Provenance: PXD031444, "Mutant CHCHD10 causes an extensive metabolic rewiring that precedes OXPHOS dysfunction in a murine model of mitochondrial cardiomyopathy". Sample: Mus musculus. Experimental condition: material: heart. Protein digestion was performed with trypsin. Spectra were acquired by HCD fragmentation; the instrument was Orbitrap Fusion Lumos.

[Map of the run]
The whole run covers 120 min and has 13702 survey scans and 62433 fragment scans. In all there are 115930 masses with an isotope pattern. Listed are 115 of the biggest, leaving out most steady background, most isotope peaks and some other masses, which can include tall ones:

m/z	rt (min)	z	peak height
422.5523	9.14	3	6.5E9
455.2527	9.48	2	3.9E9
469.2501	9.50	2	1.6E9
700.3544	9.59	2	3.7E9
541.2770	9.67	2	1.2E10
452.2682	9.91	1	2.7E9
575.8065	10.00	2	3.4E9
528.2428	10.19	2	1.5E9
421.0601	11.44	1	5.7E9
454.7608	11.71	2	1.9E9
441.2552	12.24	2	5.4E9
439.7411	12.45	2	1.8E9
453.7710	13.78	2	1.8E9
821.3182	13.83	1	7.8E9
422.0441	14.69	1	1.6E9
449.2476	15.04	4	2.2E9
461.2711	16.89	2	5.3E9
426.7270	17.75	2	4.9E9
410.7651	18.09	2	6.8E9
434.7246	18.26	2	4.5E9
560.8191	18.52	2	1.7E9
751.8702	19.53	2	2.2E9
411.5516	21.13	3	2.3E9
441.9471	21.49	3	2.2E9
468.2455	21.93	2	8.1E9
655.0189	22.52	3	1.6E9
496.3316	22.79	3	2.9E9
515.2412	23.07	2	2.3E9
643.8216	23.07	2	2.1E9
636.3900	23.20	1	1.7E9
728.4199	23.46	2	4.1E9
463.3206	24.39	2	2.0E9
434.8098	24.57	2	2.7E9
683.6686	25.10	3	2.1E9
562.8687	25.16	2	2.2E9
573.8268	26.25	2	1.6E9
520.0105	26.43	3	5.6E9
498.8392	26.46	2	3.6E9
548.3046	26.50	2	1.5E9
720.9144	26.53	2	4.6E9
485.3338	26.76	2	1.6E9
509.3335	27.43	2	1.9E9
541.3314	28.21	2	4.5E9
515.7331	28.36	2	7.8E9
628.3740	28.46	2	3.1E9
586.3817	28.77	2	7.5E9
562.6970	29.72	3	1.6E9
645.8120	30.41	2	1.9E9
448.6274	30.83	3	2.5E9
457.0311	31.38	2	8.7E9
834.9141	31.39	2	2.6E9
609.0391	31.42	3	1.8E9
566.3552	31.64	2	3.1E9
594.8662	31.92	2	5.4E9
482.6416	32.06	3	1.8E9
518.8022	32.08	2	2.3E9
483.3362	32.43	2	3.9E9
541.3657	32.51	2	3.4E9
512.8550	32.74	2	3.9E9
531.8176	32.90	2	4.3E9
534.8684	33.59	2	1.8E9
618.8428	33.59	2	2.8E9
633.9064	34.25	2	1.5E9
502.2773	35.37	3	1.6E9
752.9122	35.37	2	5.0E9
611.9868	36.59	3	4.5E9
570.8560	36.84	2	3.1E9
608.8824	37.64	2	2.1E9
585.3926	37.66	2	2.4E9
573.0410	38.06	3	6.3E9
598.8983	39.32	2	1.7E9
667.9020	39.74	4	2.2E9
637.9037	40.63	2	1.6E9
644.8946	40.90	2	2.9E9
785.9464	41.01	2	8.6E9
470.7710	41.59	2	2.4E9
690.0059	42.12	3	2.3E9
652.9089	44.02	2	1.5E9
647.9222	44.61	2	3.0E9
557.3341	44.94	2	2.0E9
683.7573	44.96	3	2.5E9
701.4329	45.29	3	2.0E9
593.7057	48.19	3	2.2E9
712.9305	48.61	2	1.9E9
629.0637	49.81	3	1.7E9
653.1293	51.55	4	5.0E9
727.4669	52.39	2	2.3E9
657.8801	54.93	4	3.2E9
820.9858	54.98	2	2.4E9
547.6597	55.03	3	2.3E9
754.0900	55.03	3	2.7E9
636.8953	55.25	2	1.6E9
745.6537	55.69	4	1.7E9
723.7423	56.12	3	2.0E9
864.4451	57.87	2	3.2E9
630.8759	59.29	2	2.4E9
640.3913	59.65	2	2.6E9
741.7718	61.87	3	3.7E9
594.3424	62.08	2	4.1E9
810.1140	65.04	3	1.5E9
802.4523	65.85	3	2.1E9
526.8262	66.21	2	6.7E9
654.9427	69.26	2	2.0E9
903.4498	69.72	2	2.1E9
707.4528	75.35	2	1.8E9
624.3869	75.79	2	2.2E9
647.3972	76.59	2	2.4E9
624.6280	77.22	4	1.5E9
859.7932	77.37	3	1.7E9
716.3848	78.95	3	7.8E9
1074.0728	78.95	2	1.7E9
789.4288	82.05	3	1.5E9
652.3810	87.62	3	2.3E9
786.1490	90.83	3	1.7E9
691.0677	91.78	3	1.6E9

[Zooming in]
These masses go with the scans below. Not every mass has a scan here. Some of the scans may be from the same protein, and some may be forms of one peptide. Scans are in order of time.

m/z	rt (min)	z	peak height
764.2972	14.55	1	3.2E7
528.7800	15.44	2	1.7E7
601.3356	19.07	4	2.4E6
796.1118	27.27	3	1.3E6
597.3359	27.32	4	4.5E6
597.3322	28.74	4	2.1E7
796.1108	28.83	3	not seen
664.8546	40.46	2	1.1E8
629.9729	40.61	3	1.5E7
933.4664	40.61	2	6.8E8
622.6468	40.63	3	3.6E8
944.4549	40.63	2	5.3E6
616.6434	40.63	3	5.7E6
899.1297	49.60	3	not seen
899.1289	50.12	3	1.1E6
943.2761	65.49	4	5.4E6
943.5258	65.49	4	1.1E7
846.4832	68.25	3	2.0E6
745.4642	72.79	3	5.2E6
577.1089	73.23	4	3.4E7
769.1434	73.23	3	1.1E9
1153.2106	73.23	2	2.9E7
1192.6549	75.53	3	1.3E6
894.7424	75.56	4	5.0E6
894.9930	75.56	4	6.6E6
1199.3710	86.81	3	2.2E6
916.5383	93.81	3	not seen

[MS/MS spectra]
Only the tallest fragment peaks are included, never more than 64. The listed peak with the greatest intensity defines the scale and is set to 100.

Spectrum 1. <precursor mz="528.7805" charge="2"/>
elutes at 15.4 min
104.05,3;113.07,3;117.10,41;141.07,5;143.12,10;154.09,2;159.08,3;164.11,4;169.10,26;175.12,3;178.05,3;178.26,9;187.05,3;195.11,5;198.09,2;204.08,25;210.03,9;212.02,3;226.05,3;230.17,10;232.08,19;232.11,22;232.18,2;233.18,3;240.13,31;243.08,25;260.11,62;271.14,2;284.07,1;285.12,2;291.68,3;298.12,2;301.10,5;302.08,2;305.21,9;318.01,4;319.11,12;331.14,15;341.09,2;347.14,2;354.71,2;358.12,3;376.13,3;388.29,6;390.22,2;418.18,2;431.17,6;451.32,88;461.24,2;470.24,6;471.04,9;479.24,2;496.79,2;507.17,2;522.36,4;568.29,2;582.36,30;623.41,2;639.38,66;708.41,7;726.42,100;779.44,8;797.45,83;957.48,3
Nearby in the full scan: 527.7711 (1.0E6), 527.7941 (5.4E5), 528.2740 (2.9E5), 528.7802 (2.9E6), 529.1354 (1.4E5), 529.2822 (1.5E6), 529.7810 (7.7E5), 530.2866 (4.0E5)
Potential peptides:
1. VC(cam)ASGMK(tmtpro)	very strong
From: Acetyl-CoA acetyltransferase, mitochondrial (Acat1, Q8QZT1)
Ions assigned: 451.32: y(1); 582.36: y(2); 639.38: y(3); 726.42: y(4); 797.45: y(5); 957.48: y(6); 479.24: y(6)²⁺; 260.11: b(2); 331.14: b(3); 418.18: b(4); 708.41: y(4)-H2O; 354.71: y(4)-H2O²⁺; 779.44: y(5)-H2O; 390.22: y(5)-H2O²⁺; 470.24: y(6)-H2O²⁺; 232.11: a(2); 141.07: AS-H2O internal; 159.08: AS internal; 204.08: C(cam)A-CO internal; 232.08: C(cam)A internal; 301.10: C(cam)AS-H2O internal; 319.11: C(cam)AS internal; 347.14: ASGM internal; 376.13: C(cam)ASG internal; 104.05: imm(M); 305.21: cleaved tag

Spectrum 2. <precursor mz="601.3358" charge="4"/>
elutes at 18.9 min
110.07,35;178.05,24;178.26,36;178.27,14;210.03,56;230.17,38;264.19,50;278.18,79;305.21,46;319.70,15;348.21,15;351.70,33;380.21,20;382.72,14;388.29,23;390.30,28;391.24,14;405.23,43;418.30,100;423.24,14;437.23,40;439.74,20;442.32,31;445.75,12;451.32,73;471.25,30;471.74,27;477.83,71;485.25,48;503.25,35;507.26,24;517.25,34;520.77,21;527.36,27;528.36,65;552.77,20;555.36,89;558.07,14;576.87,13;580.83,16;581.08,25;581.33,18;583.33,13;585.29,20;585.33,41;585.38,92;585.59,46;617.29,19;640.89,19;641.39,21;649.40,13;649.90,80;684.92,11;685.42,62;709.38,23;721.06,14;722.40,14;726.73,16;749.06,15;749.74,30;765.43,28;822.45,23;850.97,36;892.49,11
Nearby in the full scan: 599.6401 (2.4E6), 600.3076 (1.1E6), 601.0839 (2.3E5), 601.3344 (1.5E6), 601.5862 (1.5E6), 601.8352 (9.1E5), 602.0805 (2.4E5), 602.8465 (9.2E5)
Potential peptides:
1. (tmtpro)-IHM(ox)GNC(cam)AENTAK(tmtpro)K(tmtpro)	very strong
From: Acetyl-CoA acetyltransferase, mitochondrial (Acat1, Q8QZT1)
Ions assigned: 451.32: y(1); 442.32: y(2)²⁺; 477.83: y(3)²⁺; 528.36: y(4)²⁺; 585.38: y(5)²⁺; 649.90: y(6)²⁺; 685.42: y(7)²⁺; 765.43: y(8)²⁺; 822.45: y(9)²⁺; 850.97: y(10)²⁺; 418.30: b(1); 555.36: b(2); 278.18: b(2)²⁺; 351.70: b(3)²⁺; 380.21: b(4)²⁺; 437.23: b(5)²⁺; 517.25: b(6)²⁺; 552.77: b(7)²⁺; 617.29: b(8)²⁺; 576.87: y(5)-NH3²⁺; 640.89: y(6)-H2O²⁺; 641.39: y(6)-NH3²⁺; 390.30: a(1); 527.36: a(2); 585.33: prec-CH4SO⁴⁺; 110.07: imm(H); 305.21: cleaved tag; 585.59: prec-CH4SO⁴⁺+i

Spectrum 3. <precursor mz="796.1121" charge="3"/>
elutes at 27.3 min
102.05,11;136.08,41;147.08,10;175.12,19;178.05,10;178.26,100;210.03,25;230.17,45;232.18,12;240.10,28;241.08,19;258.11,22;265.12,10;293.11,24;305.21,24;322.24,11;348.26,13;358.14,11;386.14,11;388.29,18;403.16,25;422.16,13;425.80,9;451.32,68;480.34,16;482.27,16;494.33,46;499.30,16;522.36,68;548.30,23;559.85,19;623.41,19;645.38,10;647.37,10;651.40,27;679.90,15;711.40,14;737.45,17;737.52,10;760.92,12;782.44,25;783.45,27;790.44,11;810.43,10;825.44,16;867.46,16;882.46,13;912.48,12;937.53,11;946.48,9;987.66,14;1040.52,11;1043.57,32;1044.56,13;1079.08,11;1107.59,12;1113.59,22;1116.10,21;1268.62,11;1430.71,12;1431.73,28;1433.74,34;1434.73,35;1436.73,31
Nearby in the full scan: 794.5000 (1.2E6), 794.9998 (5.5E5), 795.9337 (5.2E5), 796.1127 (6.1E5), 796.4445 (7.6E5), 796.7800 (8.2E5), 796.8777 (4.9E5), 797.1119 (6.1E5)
Potential peptides:
1. (tmtpro)-K(tmtpro)IHMGNC(cam)AENTAK(tmtpro)	very strong
From: Acetyl-CoA acetyltransferase, mitochondrial (Acat1, Q8QZT1)
Ions assigned: 451.32: y(1); 522.36: y(2); 623.41: y(3); 737.45: y(4); 937.53: y(6); 1268.62: y(9); 737.52: b(1); 425.80: b(2)²⁺; 987.66: b(3); 494.33: b(3)²⁺; 559.85: b(4)²⁺; 645.38: b(6)²⁺; 760.92: b(8)²⁺; 825.44: b(9)²⁺; 882.46: b(10)²⁺; 790.44: prec-NH3³⁺; 102.05: imm(E); 305.21: cleaved tag

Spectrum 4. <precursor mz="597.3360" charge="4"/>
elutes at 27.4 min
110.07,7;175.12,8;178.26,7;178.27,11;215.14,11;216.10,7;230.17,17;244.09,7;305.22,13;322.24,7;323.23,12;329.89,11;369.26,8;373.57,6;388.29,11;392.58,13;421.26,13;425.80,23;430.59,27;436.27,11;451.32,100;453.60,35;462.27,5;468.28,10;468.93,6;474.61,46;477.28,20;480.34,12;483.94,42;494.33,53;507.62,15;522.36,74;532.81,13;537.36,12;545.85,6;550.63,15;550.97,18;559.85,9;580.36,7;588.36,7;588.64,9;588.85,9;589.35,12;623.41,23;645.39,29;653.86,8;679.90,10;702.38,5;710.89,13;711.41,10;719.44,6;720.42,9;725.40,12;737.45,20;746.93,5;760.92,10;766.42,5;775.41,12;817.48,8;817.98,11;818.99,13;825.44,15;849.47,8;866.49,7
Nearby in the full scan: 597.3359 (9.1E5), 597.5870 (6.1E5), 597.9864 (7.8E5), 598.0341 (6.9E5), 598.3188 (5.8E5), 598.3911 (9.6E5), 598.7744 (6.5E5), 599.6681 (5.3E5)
The same neutral mass as scan 3, at another charge and at about the same time. The peaks in common include scan 3's b(4)²⁺, b(6)²⁺, b(8)²⁺, b(9)²⁺, y(1), y(2), y(3) and y(4).
Potential peptides:
1. (tmtpro)-K(tmtpro)IHMGNC(cam)AENTAK(tmtpro)	very strong
From: Acetyl-CoA acetyltransferase, mitochondrial (Acat1, Q8QZT1)
Ions assigned: 451.32: y(1); 522.36: y(2); 623.41: y(3); 737.45: y(4); 866.49: y(5); 369.26: b(1)²⁺; 425.80: b(2)²⁺; 494.33: b(3)²⁺; 329.89: b(3)³⁺; 559.85: b(4)²⁺; 373.57: b(4)³⁺; 588.36: b(5)²⁺; 392.58: b(5)³⁺; 645.39: b(6)²⁺; 430.59: b(6)³⁺; 725.40: b(7)²⁺; 483.94: b(7)³⁺; 760.92: b(8)²⁺; 507.62: b(8)³⁺; 825.44: b(9)²⁺; 550.63: b(9)³⁺; 588.64: b(10)³⁺; 719.44: y(4)-H2O; 720.42: y(4)-NH3; 849.47: y(5)-NH3; 216.10: NT internal; 244.09: EN internal; 110.07: imm(H); 305.22: cleaved tag; 550.97: b(9)³⁺+i

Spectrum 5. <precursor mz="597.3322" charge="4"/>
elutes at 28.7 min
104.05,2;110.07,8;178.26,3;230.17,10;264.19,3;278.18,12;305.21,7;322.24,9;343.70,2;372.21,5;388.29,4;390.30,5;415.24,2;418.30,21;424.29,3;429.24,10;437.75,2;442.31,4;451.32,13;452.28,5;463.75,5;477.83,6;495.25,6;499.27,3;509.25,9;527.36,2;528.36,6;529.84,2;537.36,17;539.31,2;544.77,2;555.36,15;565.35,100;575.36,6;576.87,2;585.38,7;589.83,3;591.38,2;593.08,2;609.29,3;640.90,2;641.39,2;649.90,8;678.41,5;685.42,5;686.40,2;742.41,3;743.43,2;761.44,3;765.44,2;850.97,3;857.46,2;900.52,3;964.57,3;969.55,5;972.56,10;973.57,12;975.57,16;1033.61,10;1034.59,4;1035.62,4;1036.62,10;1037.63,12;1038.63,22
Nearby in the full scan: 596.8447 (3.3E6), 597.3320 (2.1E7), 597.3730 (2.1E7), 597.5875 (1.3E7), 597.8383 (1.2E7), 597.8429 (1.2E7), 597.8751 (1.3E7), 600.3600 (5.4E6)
Compared with scan 2, the neutral mass is about 16.01 Da lighter. Shared peaks include scan 2's y(2)²⁺, y(3)²⁺, y(4)²⁺, y(5)²⁺, y(6)²⁺, y(7)²⁺, y(8)²⁺ and y(10)²⁺. Moved by the same mass, divided by the ion's charge: scan 2's b(3)²⁺ to 343.70, b(4)²⁺ to 372.21, b(5)²⁺ to 429.24, b(6)²⁺ to 509.25, b(7)²⁺ to 544.77.
Potential peptides:
1. (tmtpro)-IHMGNC(cam)AENTAK(tmtpro)K(tmtpro)	strong
From: Acetyl-CoA acetyltransferase, mitochondrial (Acat1, Q8QZT1)
Ions assigned: 451.32: y(1); 442.31: y(2)²⁺; 477.83: y(3)²⁺; 528.36: y(4)²⁺; 585.38: y(5)²⁺; 649.90: y(6)²⁺; 685.42: y(7)²⁺; 765.44: y(8)²⁺; 850.97: y(10)²⁺; 418.30: b(1); 555.36: b(2); 278.18: b(2)²⁺; 686.40: b(3); 343.70: b(3)²⁺; 743.43: b(4); 372.21: b(4)²⁺; 857.46: b(5); 429.24: b(5)²⁺; 509.25: b(6)²⁺; 544.77: b(7)²⁺; 609.29: b(8)²⁺; 576.87: y(5)-NH3²⁺; 640.90: y(6)-H2O²⁺; 641.39: y(6)-NH3²⁺; 390.30: a(1); 527.36: a(2); 593.08: prec-NH3⁴⁺; 104.05: imm(M); 110.07: imm(H); 305.21: cleaved tag

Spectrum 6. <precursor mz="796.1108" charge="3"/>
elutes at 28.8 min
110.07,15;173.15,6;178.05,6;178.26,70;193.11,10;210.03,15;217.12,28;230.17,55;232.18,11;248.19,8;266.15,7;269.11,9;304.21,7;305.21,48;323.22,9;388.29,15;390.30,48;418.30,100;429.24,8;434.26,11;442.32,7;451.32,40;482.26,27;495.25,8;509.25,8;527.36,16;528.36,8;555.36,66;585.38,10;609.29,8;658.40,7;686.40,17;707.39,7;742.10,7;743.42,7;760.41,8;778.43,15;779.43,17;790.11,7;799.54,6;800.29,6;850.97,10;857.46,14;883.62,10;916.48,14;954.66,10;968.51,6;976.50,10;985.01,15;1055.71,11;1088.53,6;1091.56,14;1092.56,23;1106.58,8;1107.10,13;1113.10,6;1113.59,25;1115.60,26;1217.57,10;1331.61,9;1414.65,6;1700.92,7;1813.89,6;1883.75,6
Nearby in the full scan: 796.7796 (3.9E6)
Same neutral mass as scan 5, in a different charge state and at about the same time. The peaks in common include scan 5's b(5)²⁺, b(6)²⁺, b(8)²⁺, y(1), y(2)²⁺, y(4)²⁺, y(5)²⁺ and y(10)²⁺.
Potential peptides:
1. (tmtpro)-IHMGNC(cam)AENTAK(tmtpro)K(tmtpro)	very strong
From: Acetyl-CoA acetyltransferase, mitochondrial (Acat1, Q8QZT1)
Ions assigned: 451.32: y(1); 883.62: y(2); 442.32: y(2)²⁺; 954.66: y(3); 1055.71: y(4); 528.36: y(4)²⁺; 585.38: y(5)²⁺; 1700.92: y(10); 850.97: y(10)²⁺; 916.48: y(11)²⁺; 985.01: y(12)²⁺; 418.30: b(1); 555.36: b(2); 686.40: b(3); 743.42: b(4); 857.46: b(5); 429.24: b(5)²⁺; 509.25: b(6)²⁺; 1088.53: b(7); 1217.57: b(8); 609.29: b(8)²⁺; 1331.61: b(9); 968.51: b(12)²⁺; 976.50: y(12)-NH3²⁺; 1414.65: b(10)-H2O; 390.30: a(1); 527.36: a(2); 658.40: a(3); 790.11: prec-H2O³⁺; 269.11: HM internal; 110.07: imm(H); 305.21: cleaved tag

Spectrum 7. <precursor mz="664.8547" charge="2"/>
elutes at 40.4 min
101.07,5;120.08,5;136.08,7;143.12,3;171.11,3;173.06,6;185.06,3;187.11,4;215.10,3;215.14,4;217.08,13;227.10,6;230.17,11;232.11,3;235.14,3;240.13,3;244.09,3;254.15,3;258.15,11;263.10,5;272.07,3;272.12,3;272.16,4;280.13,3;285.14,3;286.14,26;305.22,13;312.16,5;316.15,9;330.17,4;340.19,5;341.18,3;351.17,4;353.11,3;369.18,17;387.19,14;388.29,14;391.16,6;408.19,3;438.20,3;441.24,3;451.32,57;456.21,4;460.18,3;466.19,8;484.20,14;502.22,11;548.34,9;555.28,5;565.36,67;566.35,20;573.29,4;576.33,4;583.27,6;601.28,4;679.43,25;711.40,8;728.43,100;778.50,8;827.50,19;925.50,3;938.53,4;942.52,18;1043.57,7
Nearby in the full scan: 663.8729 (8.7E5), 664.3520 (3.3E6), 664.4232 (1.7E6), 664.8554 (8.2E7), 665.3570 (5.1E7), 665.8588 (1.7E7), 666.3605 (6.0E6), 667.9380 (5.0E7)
Potential peptides:
1. DGLTDVYNK(tmtpro)	very strong
From: Acetyl-CoA acetyltransferase, mitochondrial (Acat1, Q8QZT1)
Ions assigned: 451.32: y(1); 565.36: y(2); 728.43: y(3); 827.50: y(4); 942.52: y(5); 1043.57: y(6); 173.06: b(2); 286.14: b(3); 387.19: b(4); 502.22: b(5); 601.28: b(6); 548.34: y(2)-NH3; 711.40: y(3)-NH3; 925.50: y(5)-NH3; 369.18: b(4)-H2O; 484.20: b(5)-H2O; 583.27: b(6)-H2O; 258.15: a(3); 573.29: a(6); 143.12: GL-CO internal; 171.11: GL internal; 187.11: DV-CO internal; 215.10: DV internal; 215.14: LT internal; 217.08: TD internal; 254.15: GLT-H2O internal; 272.16: GLT internal; 312.16: LTD-H2O internal; 316.15: TDV internal; 330.17: LTD internal; 136.08: imm(Y); 305.22: cleaved tag

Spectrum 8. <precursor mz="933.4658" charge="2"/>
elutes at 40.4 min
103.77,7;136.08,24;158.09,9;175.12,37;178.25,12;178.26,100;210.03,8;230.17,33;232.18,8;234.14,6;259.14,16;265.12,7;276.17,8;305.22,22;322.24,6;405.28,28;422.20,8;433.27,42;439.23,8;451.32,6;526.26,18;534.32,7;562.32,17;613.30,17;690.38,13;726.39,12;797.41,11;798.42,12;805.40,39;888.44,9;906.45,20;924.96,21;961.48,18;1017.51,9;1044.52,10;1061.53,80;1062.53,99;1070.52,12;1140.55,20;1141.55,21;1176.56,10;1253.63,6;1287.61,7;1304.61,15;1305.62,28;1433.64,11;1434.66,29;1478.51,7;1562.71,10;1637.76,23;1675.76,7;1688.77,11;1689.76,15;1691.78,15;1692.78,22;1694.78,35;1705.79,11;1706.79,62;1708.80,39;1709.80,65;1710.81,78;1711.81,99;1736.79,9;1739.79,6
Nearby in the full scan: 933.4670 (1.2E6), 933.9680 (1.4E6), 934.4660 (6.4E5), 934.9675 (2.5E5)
Potential peptides:
1. (tmtpro)-QEQDTYALSSYTR	very strong
From: Acetyl-CoA acetyltransferase, mitochondrial (Acat1, Q8QZT1)
Ions assigned: 175.12: y(1); 276.17: y(2); 439.23: y(3); 526.26: y(4); 613.30: y(5); 726.39: y(6); 797.41: y(7); 1061.53: y(9); 1176.56: y(10); 1304.61: y(11); 1433.64: y(12); 433.27: b(1); 562.32: b(2); 690.38: b(3); 805.40: b(4); 906.45: b(5); 1140.55: b(7); 1253.63: b(8); 158.09: y(1)-NH3; 259.14: y(2)-NH3; 422.20: y(3)-NH3; 888.44: b(5)-H2O; 405.28: a(1); 534.32: a(2); 924.96: prec-NH3²⁺; 136.08: imm(Y); 305.22: cleaved tag; 1062.53: y(9)+i; 1141.55: b(7)+i

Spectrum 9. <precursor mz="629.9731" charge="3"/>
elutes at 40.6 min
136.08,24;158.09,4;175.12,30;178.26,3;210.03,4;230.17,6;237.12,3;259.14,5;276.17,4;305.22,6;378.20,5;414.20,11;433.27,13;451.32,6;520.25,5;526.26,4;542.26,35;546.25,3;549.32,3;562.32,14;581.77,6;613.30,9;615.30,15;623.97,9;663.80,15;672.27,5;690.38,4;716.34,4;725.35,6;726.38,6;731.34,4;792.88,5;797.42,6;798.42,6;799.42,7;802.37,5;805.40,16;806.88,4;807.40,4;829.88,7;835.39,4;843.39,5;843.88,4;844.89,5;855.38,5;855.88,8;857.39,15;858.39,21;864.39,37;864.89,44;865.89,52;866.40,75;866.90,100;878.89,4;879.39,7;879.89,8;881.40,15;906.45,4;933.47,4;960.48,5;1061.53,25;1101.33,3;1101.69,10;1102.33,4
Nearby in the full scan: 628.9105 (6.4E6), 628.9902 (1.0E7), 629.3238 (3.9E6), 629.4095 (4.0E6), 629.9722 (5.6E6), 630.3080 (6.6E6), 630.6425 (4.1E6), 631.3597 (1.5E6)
Relative to scan 8, the neutral mass is about 21.98 Da heavier. Shared peaks include that scan's b(3), y(1), y(2), y(4), y(5), y(6), y(7) and y(9).
Potential peptides:
1. (tmtpro)-QEQDTYALSSYTR, carrying a sodium ion in place of a proton (+21.982 Da) at an undetermined site	strong
From: Acetyl-CoA acetyltransferase, mitochondrial (Acat1, Q8QZT1)
Ions assigned: 175.12: y(1); 276.17: y(2); 526.26: y(4); 613.30: y(5); 726.38: y(6); 797.42: y(7); 960.48: y(8); 1061.53: y(9); 663.80: y(11)²⁺; 433.27: b(1); 562.32: b(2); 690.38: b(3); 158.09: y(1)-NH3; 259.14: y(2)-NH3; 623.97: prec-H2O³⁺; 136.08: imm(Y); 305.22: cleaved tag; 798.42: y(7)+i

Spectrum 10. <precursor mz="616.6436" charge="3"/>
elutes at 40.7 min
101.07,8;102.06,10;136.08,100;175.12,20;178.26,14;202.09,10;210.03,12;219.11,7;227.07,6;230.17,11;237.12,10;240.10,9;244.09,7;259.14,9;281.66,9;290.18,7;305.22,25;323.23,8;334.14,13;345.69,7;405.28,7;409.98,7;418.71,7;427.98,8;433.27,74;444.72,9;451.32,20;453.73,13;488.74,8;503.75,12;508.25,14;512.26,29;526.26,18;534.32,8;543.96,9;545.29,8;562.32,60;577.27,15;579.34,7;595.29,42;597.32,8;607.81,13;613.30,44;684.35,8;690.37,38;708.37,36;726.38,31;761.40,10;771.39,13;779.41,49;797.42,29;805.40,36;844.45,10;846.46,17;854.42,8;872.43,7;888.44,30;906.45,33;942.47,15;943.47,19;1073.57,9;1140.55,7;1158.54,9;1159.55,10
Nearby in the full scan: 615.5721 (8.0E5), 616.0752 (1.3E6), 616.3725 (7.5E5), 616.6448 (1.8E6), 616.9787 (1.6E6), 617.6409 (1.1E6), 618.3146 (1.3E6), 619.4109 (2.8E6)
Potential peptides: no peptide assigned

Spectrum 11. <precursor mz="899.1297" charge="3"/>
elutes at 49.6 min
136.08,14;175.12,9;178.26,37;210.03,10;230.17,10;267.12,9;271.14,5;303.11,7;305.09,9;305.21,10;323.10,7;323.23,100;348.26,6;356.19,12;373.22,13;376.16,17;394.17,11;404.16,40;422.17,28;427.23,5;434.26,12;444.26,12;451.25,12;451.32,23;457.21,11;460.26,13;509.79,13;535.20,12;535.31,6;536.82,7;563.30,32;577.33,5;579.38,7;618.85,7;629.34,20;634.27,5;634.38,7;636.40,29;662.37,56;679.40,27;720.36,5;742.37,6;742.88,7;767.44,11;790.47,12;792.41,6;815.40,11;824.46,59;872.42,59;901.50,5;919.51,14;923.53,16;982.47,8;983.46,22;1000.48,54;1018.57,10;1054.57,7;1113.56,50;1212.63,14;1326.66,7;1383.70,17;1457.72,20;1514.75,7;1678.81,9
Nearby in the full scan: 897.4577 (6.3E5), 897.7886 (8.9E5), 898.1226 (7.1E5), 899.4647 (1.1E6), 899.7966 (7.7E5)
Potential peptides:
1. EEVK(tmtpro)EVYMGNVIQGGEGQAPTR	very strong
From: Acetyl-CoA acetyltransferase, mitochondrial (Acat1, Q8QZT1)
Ions assigned: 175.12: y(1); 373.22: y(3); 444.26: y(4); 629.34: y(6); 815.40: y(8); 872.42: y(9); 1000.48: y(10); 1113.56: y(11); 1212.63: y(12); 1326.66: y(13); 1383.70: y(14); 1514.75: y(15); 790.47: b(4); 919.51: b(5); 460.26: b(5)²⁺; 1018.57: b(6); 509.79: b(6)²⁺; 742.37: b(10)²⁺; 356.19: y(3)-NH3; 427.23: y(4)-NH3; 982.47: y(10)-H2O; 983.46: y(10)-NH3; 901.50: b(5)-H2O; 451.25: b(5)-H2O²⁺; 271.14: GNV internal; 303.11: MGN internal; 136.08: imm(Y); 305.21: cleaved tag; 742.88: b(10)²⁺+i

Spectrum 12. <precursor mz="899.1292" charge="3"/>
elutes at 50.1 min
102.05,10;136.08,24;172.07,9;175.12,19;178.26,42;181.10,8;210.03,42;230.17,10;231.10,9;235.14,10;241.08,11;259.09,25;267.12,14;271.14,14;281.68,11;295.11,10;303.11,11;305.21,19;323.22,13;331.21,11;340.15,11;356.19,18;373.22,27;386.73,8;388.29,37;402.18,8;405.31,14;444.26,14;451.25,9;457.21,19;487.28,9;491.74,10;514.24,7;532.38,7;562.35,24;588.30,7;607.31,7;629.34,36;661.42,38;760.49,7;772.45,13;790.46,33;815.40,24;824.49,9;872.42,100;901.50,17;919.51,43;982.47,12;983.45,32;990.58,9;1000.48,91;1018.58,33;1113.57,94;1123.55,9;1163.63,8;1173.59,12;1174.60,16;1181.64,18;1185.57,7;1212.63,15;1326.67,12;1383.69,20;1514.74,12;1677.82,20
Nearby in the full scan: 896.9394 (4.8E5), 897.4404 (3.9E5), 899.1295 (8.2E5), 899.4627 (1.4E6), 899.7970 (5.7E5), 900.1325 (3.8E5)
The same precursor as scan 11. Recurring here: that scan's y(8), y(9), y(10), y(11), y(12), y(13), y(14) and y(15).
Potential peptides:
1. EEVK(tmtpro)EVYMGNVIQGGEGQAPTR	very strong
From: Acetyl-CoA acetyltransferase, mitochondrial (Acat1, Q8QZT1)
Ions assigned: 175.12: y(1); 373.22: y(3); 444.26: y(4); 629.34: y(6); 815.40: y(8); 872.42: y(9); 1000.48: y(10); 1113.57: y(11); 1212.63: y(12); 1326.67: y(13); 1383.69: y(14); 1514.74: y(15); 1677.82: y(16); 259.09: b(2); 790.46: b(4); 919.51: b(5); 1018.58: b(6); 1181.64: b(7); 356.19: y(3)-NH3; 982.47: y(10)-H2O; 983.45: y(10)-NH3; 491.74: y(10)-H2O²⁺; 241.08: b(2)-H2O; 340.15: b(3)-H2O; 772.45: b(4)-H2O; 386.73: b(4)-H2O²⁺; 901.50: b(5)-H2O; 451.25: b(5)-H2O²⁺; 1163.63: b(7)-H2O; 102.05: a(1); 231.10: a(2); 990.58: a(6); 172.07: GN internal; 267.12: YM-CO internal; 271.14: GNV internal; 295.11: YM internal; 303.11: MGN internal; 402.18: MGNV internal; 532.38: VK(tmtpro) internal; 562.35: K(tmtpro)E internal; 661.42: EVK(tmtpro) internal; 760.49: VK(tmtpro)EV internal; 824.49: K(tmtpro)EVY internal; 136.08: imm(Y); 305.21: cleaved tag

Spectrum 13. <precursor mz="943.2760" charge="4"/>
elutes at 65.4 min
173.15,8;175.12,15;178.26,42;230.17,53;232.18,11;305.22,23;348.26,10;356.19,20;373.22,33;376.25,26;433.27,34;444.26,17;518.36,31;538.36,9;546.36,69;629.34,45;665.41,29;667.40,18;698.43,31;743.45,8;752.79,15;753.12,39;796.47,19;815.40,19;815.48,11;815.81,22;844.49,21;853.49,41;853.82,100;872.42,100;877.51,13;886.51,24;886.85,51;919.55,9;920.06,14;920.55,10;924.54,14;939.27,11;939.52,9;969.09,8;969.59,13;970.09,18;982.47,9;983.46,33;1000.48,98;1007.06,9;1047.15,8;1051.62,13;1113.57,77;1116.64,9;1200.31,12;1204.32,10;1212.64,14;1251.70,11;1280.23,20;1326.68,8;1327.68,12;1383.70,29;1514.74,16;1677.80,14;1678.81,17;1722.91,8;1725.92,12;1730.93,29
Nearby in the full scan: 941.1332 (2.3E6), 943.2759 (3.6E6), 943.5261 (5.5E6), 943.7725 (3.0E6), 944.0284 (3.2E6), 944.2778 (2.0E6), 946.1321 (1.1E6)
Relative to scan 11, this peptide measures about 1074.71 Da heavier. Shared peaks include scan 11's y(8), y(9), y(10), y(11), y(12), y(13), y(14) and y(15). Moved by the same mass, divided by the ion's charge: scan 11's b(6)²⁺ to 1047.15 (b(11)²⁺ here).
Potential peptides:
1. (tmtpro)-AGIPK(tmtpro)EEVK(tmtpro)EVYMGNVIQGGEGQAPTR	very strong
From: Acetyl-CoA acetyltransferase, mitochondrial (Acat1, Q8QZT1)
Ions assigned: 175.12: y(1); 373.22: y(3); 444.26: y(4); 629.34: y(6); 815.40: y(8); 872.42: y(9); 1000.48: y(10); 1113.57: y(11); 1212.64: y(12); 1326.68: y(13); 1383.70: y(14); 1514.74: y(15); 1677.80: y(16); 376.25: b(1); 433.27: b(2); 546.36: b(3); 538.36: b(5)²⁺; 667.40: b(7)²⁺; 665.41: b(10)³⁺; 1047.15: b(11)²⁺; 698.43: b(11)³⁺; 752.79: b(12)³⁺; 796.47: b(13)³⁺; 815.48: b(14)³⁺; 853.49: b(15)³⁺; 886.51: b(16)³⁺; 356.19: y(3)-NH3; 982.47: y(10)-H2O; 983.46: y(10)-NH3; 348.26: a(1); 518.36: a(3); 305.22: cleaved tag; 753.12: b(12)³⁺+i; 815.81: b(14)³⁺+i; 853.82: b(15)³⁺+i; 886.85: b(16)³⁺+i; 1327.68: y(13)+i; 1678.81: y(16)+i

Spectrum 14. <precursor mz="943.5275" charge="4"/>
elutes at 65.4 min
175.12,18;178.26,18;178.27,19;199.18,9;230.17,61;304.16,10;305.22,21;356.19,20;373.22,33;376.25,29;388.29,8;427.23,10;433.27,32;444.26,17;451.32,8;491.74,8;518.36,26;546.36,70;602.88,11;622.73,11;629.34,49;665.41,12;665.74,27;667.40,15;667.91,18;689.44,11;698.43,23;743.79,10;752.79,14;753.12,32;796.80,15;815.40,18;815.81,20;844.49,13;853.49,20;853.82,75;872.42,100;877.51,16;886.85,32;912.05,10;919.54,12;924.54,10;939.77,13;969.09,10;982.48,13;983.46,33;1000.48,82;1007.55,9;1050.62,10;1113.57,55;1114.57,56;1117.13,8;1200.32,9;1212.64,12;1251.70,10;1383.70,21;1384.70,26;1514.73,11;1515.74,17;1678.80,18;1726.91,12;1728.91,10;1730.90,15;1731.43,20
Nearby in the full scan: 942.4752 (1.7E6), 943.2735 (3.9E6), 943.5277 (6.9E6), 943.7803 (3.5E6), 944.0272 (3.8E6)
Potential peptides:
1. (tmtpro)-AGIPK(tmtpro)EEVK(tmtpro)EVYMGNVIQGGEGQAPTR isolated at M+1	strong
From: Acetyl-CoA acetyltransferase, mitochondrial (Acat1, Q8QZT1)
Ions assigned: 175.12: y(1); 373.22: y(3); 444.26: y(4); 629.34: y(6); 815.40: y(8); 872.42: y(9); 1000.48: y(10); 1113.57: y(11); 1212.64: y(12); 1383.70: y(14); 1514.73: y(15); 376.25: b(1); 433.27: b(2); 546.36: b(3); 602.88: b(6)²⁺; 667.40: b(7)²⁺; 665.41: b(10)³⁺; 698.43: b(11)³⁺; 752.79: b(12)³⁺; 853.49: b(15)³⁺; 356.19: y(3)-NH3; 427.23: y(4)-NH3; 982.48: y(10)-H2O; 983.46: y(10)-NH3; 491.74: y(10)-H2O²⁺; 518.36: a(3); 305.22: cleaved tag; 665.74: b(10)³⁺+i; 667.91: b(7)²⁺+i; 753.12: b(12)³⁺+i; 853.82: b(15)³⁺+i; 1114.57: y(11)+i; 1384.70: y(14)+i; 1515.74: y(15)+i

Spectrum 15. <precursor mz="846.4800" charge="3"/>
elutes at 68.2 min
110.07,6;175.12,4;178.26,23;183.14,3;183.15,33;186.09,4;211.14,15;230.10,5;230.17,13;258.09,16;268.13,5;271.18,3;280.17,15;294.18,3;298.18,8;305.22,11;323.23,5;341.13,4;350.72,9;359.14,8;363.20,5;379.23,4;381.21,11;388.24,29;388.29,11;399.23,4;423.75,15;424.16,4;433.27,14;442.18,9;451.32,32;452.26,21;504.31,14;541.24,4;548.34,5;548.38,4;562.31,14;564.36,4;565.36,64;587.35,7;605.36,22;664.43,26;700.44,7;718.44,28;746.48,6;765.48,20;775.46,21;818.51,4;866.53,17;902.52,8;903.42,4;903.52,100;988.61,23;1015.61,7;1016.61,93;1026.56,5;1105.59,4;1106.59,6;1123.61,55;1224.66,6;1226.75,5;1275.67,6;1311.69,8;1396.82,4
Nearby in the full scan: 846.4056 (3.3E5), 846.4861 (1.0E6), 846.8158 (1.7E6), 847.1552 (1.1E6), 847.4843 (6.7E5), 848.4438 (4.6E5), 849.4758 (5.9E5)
Potential peptides:
1. (tmtpro)-QATLGAGLPISTPC(cam)TTVNK(tmtpro)	very strong
From: Acetyl-CoA acetyltransferase, mitochondrial (Acat1, Q8QZT1)
Ions assigned: 451.32: y(1); 565.36: y(2); 664.43: y(3); 765.48: y(4); 866.53: y(5); 1026.56: y(6); 1123.61: y(7); 562.31: y(7)²⁺; 1224.66: y(8); 1311.69: y(9); 433.27: b(1); 504.31: b(2); 605.36: b(3); 718.44: b(4); 775.46: b(5); 903.52: b(7); 1016.61: b(8); 1226.75: b(10); 548.34: y(2)-NH3; 1105.59: y(7)-H2O; 1106.59: y(7)-NH3; 587.35: b(3)-H2O; 700.44: b(4)-H2O; 1396.82: b(12)-H2O; 988.61: a(8); 183.15: LP-CO internal; 186.09: GAG internal; 211.14: LP internal; 230.10: PC(cam)-CO internal; 258.09: PC(cam) internal; 280.17: PIS-H2O internal; 298.18: PIS internal; 341.13: TPC(cam)-H2O internal; 359.14: TPC(cam) internal; 399.23: PIST internal; 305.22: cleaved tag

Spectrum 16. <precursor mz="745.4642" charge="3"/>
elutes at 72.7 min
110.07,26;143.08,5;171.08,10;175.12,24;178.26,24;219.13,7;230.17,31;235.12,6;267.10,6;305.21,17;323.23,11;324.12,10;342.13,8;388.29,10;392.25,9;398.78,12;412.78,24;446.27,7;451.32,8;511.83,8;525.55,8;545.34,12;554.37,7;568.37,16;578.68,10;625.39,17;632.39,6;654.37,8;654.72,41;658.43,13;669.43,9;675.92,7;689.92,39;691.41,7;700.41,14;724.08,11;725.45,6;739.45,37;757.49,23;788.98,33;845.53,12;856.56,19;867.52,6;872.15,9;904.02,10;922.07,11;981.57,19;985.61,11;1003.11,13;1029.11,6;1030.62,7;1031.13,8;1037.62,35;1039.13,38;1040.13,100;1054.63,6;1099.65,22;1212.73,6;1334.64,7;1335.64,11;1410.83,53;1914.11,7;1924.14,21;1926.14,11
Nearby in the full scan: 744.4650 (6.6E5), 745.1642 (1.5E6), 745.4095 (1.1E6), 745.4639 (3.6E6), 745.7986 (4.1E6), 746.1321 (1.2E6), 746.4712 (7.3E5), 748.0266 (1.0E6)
Potential peptides:
1. (tmtpro)-SK(tmtpro)PTLNEVVIVSAIR	very strong
From: Acetyl-CoA acetyltransferase, mitochondrial (Acat1, Q8QZT1)
Ions assigned: 175.12: y(1); 446.27: y(4); 545.34: y(5); 658.43: y(6); 757.49: y(7); 856.56: y(8); 985.61: y(9); 1099.65: y(10); 1212.73: y(11); 1410.83: y(13); 922.07: y(14)²⁺; 392.25: b(1); 412.78: b(2)²⁺; 511.83: b(4)²⁺; 568.37: b(5)²⁺; 625.39: b(6)²⁺; 689.92: b(7)²⁺; 739.45: b(8)²⁺; 788.98: b(9)²⁺; 845.53: b(10)²⁺; 305.21: cleaved tag

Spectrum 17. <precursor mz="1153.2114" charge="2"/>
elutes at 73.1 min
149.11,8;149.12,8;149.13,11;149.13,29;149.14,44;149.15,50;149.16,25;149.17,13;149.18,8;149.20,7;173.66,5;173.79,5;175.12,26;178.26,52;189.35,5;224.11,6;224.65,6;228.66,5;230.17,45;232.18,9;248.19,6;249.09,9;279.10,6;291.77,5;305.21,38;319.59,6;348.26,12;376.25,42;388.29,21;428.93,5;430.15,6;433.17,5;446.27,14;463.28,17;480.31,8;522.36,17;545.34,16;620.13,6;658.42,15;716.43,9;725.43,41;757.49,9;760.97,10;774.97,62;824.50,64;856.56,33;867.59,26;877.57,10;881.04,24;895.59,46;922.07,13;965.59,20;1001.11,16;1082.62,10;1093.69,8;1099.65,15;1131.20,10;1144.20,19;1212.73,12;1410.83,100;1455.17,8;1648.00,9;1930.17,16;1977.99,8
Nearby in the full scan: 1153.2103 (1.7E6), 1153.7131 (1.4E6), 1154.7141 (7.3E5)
Compared with scan 16, the neutral mass is about 71.04 Da heavier. Shared peaks include that scan's y(5), y(6), y(7), y(8), y(10), y(11), y(13) and y(14)²⁺. Moved by the same mass, divided by the ion's charge: that scan's b(1) to 463.28 (b(2) here), b(7)²⁺ to 725.43 (b(8)²⁺ here), b(8)²⁺ to 774.97 (b(9)²⁺ here), b(9)²⁺ to 824.50 (b(10)²⁺ here), b(10)²⁺ to 881.04 (b(11)²⁺ here).
Potential peptides:
1. (tmtpro)-ASK(tmtpro)PTLNEVVIVSAIR	very strong
From: Acetyl-CoA acetyltransferase, mitochondrial (Acat1, Q8QZT1)
Ions assigned: 175.12: y(1); 446.27: y(4); 545.34: y(5); 658.42: y(6); 757.49: y(7); 856.56: y(8); 1099.65: y(10); 1212.73: y(11); 1410.83: y(13); 922.07: y(14)²⁺; 1930.17: y(15); 965.59: y(15)²⁺; 376.25: b(1); 463.28: b(2); 895.59: b(3); 1093.69: b(5); 725.43: b(8)²⁺; 774.97: b(9)²⁺; 1648.00: b(10); 824.50: b(10)²⁺; 881.04: b(11)²⁺; 1082.62: y(10)-NH3; 877.57: b(3)-H2O; 716.43: b(8)-H2O²⁺; 1001.11: b(14)-NH3²⁺; 348.26: a(1); 867.59: a(3); 1144.20: prec-H2O²⁺; 305.21: cleaved tag

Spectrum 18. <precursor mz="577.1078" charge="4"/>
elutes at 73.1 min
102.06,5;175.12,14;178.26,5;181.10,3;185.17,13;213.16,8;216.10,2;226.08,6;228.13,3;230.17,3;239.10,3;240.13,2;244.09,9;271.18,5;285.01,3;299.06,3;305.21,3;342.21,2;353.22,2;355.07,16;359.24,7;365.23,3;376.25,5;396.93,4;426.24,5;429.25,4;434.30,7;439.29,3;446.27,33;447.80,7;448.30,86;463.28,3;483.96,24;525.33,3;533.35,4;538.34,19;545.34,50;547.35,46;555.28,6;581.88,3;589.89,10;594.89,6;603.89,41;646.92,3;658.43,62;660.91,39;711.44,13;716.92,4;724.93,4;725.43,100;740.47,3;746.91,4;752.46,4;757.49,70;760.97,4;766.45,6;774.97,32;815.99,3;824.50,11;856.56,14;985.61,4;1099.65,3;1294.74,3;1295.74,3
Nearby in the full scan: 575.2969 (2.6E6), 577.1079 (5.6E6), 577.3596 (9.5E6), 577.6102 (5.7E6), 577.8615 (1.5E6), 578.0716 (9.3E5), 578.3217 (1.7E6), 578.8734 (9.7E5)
Same neutral mass as scan 17, in a different charge state and at about the same time. The peaks in common include that scan's b(10)²⁺, y(1), y(4), y(5), y(6), y(7), y(8) and y(10).
Potential peptides:
1. (tmtpro)-ASK(tmtpro)PTLNEVVIVSAIR	very strong
From: Acetyl-CoA acetyltransferase, mitochondrial (Acat1, Q8QZT1)
Ions assigned: 175.12: y(1); 359.24: y(3); 446.27: y(4); 545.34: y(5); 658.43: y(6); 757.49: y(7); 856.56: y(8); 985.61: y(9); 1099.65: y(10); 376.25: b(1); 463.28: b(2); 448.30: b(3)²⁺; 547.35: b(5)²⁺; 603.89: b(6)²⁺; 660.91: b(7)²⁺; 725.43: b(8)²⁺; 774.97: b(9)²⁺; 824.50: b(10)²⁺; 271.18: y(2)-NH3; 342.21: y(3)-NH3; 429.25: y(4)-NH3; 740.47: y(7)-NH3; 439.29: b(3)-H2O²⁺; 538.34: b(5)-H2O²⁺; 594.89: b(6)-H2O²⁺; 716.92: b(8)-NH3²⁺; 766.45: b(9)-NH3²⁺; 815.99: b(10)-NH3²⁺; 185.17: VI-CO internal; 213.16: VI internal; 216.10: NE-CO internal; 226.08: NE-H2O internal; 228.13: LN internal; 244.09: NE internal; 426.24: PTLN internal; 555.28: PTLNE internal; 102.06: imm(E); 305.21: cleaved tag

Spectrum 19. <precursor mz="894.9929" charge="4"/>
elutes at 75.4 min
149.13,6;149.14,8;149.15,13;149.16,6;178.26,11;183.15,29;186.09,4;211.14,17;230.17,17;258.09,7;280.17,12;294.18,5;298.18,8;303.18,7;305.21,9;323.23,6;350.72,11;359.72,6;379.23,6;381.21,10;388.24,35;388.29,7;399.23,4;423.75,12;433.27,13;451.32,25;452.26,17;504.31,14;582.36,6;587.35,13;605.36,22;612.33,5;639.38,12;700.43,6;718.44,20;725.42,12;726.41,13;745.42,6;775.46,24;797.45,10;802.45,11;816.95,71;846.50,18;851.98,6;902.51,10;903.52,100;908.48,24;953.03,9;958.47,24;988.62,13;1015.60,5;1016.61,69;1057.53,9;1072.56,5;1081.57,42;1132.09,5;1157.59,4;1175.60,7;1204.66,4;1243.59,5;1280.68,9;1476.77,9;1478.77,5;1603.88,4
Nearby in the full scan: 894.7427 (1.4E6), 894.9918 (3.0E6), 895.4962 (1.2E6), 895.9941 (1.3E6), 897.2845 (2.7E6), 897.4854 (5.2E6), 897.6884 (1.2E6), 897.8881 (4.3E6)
Potential peptides:
1. (tmtpro)-QATLGAGLPISTPC(cam)TTVN(deam)K(tmtpro)VC(cam)ASGMK(tmtpro) isolated at M+1	strong
From: Acetyl-CoA acetyltransferase, mitochondrial (Acat1, Q8QZT1)
Ions assigned: 451.32: y(1); 582.36: y(2); 639.38: y(3); 726.41: y(4); 797.45: y(5); 399.23: y(5)²⁺; 1603.88: y(9); 802.45: y(9)²⁺; 851.98: y(10)²⁺; 953.03: y(12)²⁺; 1081.57: y(14)²⁺; 1132.09: y(15)²⁺; 1175.60: y(16)²⁺; 1280.68: y(18)²⁺; 433.27: b(1); 504.31: b(2); 605.36: b(3); 718.44: b(4); 775.46: b(5); 846.50: b(6); 903.52: b(7); 1016.61: b(8); 1072.56: y(14)-H2O²⁺; 587.35: b(3)-H2O; 700.43: b(4)-H2O; 988.62: a(8); 183.15: LP-CO internal; 186.09: GAG internal; 211.14: LP internal; 258.09: PC(cam) internal; 280.17: PIS-H2O internal; 298.18: PIS internal; 305.21: cleaved tag

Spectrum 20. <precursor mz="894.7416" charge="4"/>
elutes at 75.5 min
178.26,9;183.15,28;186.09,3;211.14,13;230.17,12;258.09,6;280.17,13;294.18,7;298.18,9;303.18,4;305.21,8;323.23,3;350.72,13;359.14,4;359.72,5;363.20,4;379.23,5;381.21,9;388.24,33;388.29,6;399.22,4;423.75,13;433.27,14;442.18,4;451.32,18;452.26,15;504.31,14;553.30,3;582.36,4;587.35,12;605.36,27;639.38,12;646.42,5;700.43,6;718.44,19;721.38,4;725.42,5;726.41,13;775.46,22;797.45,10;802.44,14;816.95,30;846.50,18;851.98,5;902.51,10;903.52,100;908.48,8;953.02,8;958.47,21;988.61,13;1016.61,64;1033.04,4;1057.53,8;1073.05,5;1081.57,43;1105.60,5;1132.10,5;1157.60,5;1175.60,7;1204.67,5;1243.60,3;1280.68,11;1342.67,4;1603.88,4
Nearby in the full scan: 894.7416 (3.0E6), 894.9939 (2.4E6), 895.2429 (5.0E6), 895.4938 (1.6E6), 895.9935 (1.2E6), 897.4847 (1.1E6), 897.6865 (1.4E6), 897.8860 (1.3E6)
Against scan 15, the neutral mass is about 1038.52 Da heavier. Recurring here: scan 15's b(1), b(2), b(3), b(4), b(5), b(7), b(8) and y(1). Moved by the same mass, divided by the ion's charge: scan 15's y(2) to 1603.88 (y(9) here), y(7)²⁺ to 1081.57 (y(14)²⁺ here).
Potential peptides:
1. (tmtpro)-QATLGAGLPISTPC(cam)TTVN(deam)K(tmtpro)VC(cam)ASGMK(tmtpro)	weak
From: Acetyl-CoA acetyltransferase, mitochondrial (Acat1, Q8QZT1), if the peptide is right
Ions assigned: 451.32: y(1); 582.36: y(2); 639.38: y(3); 726.41: y(4); 797.45: y(5); 1603.88: y(9); 802.44: y(9)²⁺; 851.98: y(10)²⁺; 953.02: y(12)²⁺; 1033.04: y(13)²⁺; 1081.57: y(14)²⁺; 721.38: y(14)³⁺; 1132.10: y(15)²⁺; 1175.60: y(16)²⁺; 1280.68: y(18)²⁺; 433.27: b(1); 504.31: b(2); 605.36: b(3); 718.44: b(4); 775.46: b(5); 846.50: b(6); 903.52: b(7); 1016.61: b(8); 1073.05: y(14)-NH3²⁺; 587.35: b(3)-H2O; 700.43: b(4)-H2O; 988.61: a(8); 183.15: LP-CO internal; 186.09: GAG internal; 211.14: LP internal; 258.09: PC(cam) internal; 280.17: PIS-H2O internal; 298.18: PIS internal; 359.14: TPC(cam) internal; 399.22: PIST internal; 305.21: cleaved tag

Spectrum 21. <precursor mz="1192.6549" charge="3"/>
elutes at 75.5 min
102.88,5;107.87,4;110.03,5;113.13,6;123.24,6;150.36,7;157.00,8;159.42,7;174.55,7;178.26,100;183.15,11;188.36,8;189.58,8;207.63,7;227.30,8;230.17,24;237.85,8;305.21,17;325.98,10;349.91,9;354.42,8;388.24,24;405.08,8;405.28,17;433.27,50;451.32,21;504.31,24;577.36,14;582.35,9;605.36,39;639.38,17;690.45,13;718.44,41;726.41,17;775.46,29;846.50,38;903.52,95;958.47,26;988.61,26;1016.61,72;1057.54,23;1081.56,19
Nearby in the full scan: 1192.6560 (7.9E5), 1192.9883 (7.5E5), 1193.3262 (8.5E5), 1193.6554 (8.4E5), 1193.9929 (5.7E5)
Relative to scan 15, this peptide measures about 1038.52 Da heavier. Shared peaks include that scan's b(1), b(2), b(3), b(4), b(5), b(7), b(8) and y(1). Moved by the same mass, divided by the ion's charge: scan 15's y(7)²⁺ to 1081.56 (y(14)²⁺ here).
Potential peptides:
1. (tmtpro)-QATLGAGLPISTPC(cam)TTVN(deam)K(tmtpro)VC(cam)ASGMK(tmtpro)	strong
From: Acetyl-CoA acetyltransferase, mitochondrial (Acat1, Q8QZT1)
Ions assigned: 451.32: y(1); 639.38: y(3); 726.41: y(4); 1081.56: y(14)²⁺; 433.27: b(1); 504.31: b(2); 605.36: b(3); 718.44: b(4); 775.46: b(5); 846.50: b(6); 903.52: b(7); 1016.61: b(8); 405.28: a(1); 577.36: a(3); 690.45: a(4); 988.61: a(8); 305.21: cleaved tag

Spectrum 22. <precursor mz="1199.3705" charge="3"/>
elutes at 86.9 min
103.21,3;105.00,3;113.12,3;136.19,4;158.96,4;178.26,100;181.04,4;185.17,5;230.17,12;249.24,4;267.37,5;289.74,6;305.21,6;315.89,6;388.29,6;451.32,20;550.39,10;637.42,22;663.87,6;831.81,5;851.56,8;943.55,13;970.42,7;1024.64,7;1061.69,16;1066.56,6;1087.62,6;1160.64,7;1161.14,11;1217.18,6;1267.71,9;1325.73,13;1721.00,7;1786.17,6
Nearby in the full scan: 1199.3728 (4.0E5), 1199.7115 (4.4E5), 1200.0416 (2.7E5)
Potential peptides:
1. (tmtpro)-SK(tmtpro)EAWDAGK(tmtpro)FASEITPITISVK(tmtpro) isolated at M+1	strong
From: Acetyl-CoA acetyltransferase, mitochondrial (Acat1, Q8QZT1)
Ions assigned: 451.32: y(1); 550.39: y(2); 637.42: y(3); 851.56: y(5); 1061.69: y(7); 1024.64: b(4); 1325.73: b(6); 943.55: b(9)²⁺; 1160.64: b(13)²⁺; 1217.18: b(14)²⁺; 1267.71: b(15)²⁺; 1087.62: b(12)-NH3²⁺; 305.21: cleaved tag; 1161.14: b(13)²⁺+i

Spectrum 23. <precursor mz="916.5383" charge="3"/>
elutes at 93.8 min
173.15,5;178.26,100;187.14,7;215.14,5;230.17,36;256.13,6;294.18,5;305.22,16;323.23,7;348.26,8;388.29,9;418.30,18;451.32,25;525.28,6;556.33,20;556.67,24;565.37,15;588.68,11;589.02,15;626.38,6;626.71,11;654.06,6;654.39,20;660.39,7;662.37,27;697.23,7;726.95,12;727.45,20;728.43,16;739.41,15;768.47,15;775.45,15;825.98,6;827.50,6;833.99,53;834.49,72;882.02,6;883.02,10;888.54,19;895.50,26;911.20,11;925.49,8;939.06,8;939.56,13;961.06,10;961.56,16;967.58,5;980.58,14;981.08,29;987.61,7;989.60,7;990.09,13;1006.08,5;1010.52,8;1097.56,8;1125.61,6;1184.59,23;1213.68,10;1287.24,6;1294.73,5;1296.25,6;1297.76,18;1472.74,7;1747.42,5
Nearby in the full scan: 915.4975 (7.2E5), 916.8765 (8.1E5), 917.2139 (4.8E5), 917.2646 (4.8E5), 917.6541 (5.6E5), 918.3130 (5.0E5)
Against scan 7, the neutral mass is about 1418.90 Da heavier. Recurring here: that scan's y(1), y(2), y(3) and y(4).
Potential peptides:
1. (tmtpro)-LEDLIVK(tmtpro)DGLTDVYNK(tmtpro)	very strong
From: Acetyl-CoA acetyltransferase, mitochondrial (Acat1, Q8QZT1)
Ions assigned: 451.32: y(1); 565.37: y(2); 728.43: y(3); 827.50: y(4); 1213.68: y(8); 418.30: b(1); 662.37: b(3); 775.45: b(4); 888.54: b(5); 987.61: b(6); 961.06: b(12)²⁺; 925.49: y(5)-NH3; 305.22: cleaved tag; 961.56: b(12)²⁺+i

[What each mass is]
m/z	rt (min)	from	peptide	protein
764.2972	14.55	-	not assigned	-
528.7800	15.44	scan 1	VC(cam)ASGMK(tmtpro)	Acat1
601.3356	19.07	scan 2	(tmtpro)-IHM(ox)GNC(cam)AENTAK(tmtpro)K(tmtpro)	Acat1
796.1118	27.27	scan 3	(tmtpro)-K(tmtpro)IHMGNC(cam)AENTAK(tmtpro)	Acat1
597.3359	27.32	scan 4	(tmtpro)-K(tmtpro)IHMGNC(cam)AENTAK(tmtpro)	Acat1
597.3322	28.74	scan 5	(tmtpro)-IHMGNC(cam)AENTAK(tmtpro)K(tmtpro)	Acat1
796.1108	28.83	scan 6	(tmtpro)-IHMGNC(cam)AENTAK(tmtpro)K(tmtpro)	Acat1
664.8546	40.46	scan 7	DGLTDVYNK(tmtpro)	Acat1
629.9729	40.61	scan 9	(tmtpro)-QEQDTYALSSYTR plus a sodium ion in place of a proton (+21.982 Da), site not determined	Acat1
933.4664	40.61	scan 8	(tmtpro)-QEQDTYALSSYTR	Acat1
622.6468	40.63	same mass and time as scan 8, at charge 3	(tmtpro)-QEQDTYALSSYTR	Acat1
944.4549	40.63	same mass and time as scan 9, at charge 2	(tmtpro)-QEQDTYALSSYTR with a sodium ion in place of a proton (+21.982 Da); the site is not settled	Acat1
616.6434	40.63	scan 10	not assigned	-
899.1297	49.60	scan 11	EEVK(tmtpro)EVYMGNVIQGGEGQAPTR	Acat1
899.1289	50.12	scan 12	EEVK(tmtpro)EVYMGNVIQGGEGQAPTR	Acat1
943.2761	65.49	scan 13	(tmtpro)-AGIPK(tmtpro)EEVK(tmtpro)EVYMGNVIQGGEGQAPTR	Acat1
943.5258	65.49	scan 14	(tmtpro)-AGIPK(tmtpro)EEVK(tmtpro)EVYMGNVIQGGEGQAPTR isolated at M+1	Acat1
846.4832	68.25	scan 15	(tmtpro)-QATLGAGLPISTPC(cam)TTVNK(tmtpro)	Acat1
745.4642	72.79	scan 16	(tmtpro)-SK(tmtpro)PTLNEVVIVSAIR	Acat1
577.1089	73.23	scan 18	(tmtpro)-ASK(tmtpro)PTLNEVVIVSAIR	Acat1
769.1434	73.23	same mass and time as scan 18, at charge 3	(tmtpro)-ASK(tmtpro)PTLNEVVIVSAIR	Acat1
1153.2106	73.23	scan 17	(tmtpro)-ASK(tmtpro)PTLNEVVIVSAIR	Acat1
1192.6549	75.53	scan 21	(tmtpro)-QATLGAGLPISTPC(cam)TTVN(deam)K(tmtpro)VC(cam)ASGMK(tmtpro)	Acat1
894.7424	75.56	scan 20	(tmtpro)-QATLGAGLPISTPC(cam)TTVN(deam)K(tmtpro)VC(cam)ASGMK(tmtpro) (uncertain)	Acat1, if the peptide is right
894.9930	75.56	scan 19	(tmtpro)-QATLGAGLPISTPC(cam)TTVN(deam)K(tmtpro)VC(cam)ASGMK(tmtpro) isolated at M+1	Acat1
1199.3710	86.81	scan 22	(tmtpro)-SK(tmtpro)EAWDAGK(tmtpro)FASEITPITISVK(tmtpro) isolated at M+1	Acat1
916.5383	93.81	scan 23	(tmtpro)-LEDLIVK(tmtpro)DGLTDVYNK(tmtpro)	Acat1

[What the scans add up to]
- Scans 1, 2, 3, 4, 5, 6, 7, 8, 9, 11, 12, 13, 14, 15, 16, 17, 18, 19, 21, 22 and 23: 13 peptides of Acetyl-CoA acetyltransferase, mitochondrial (Acat1, Q8QZT1). These scans cover residues 31-46, 76-128, 172-200 and 206-240 of its 424 residues. Scan 20 may belong here too.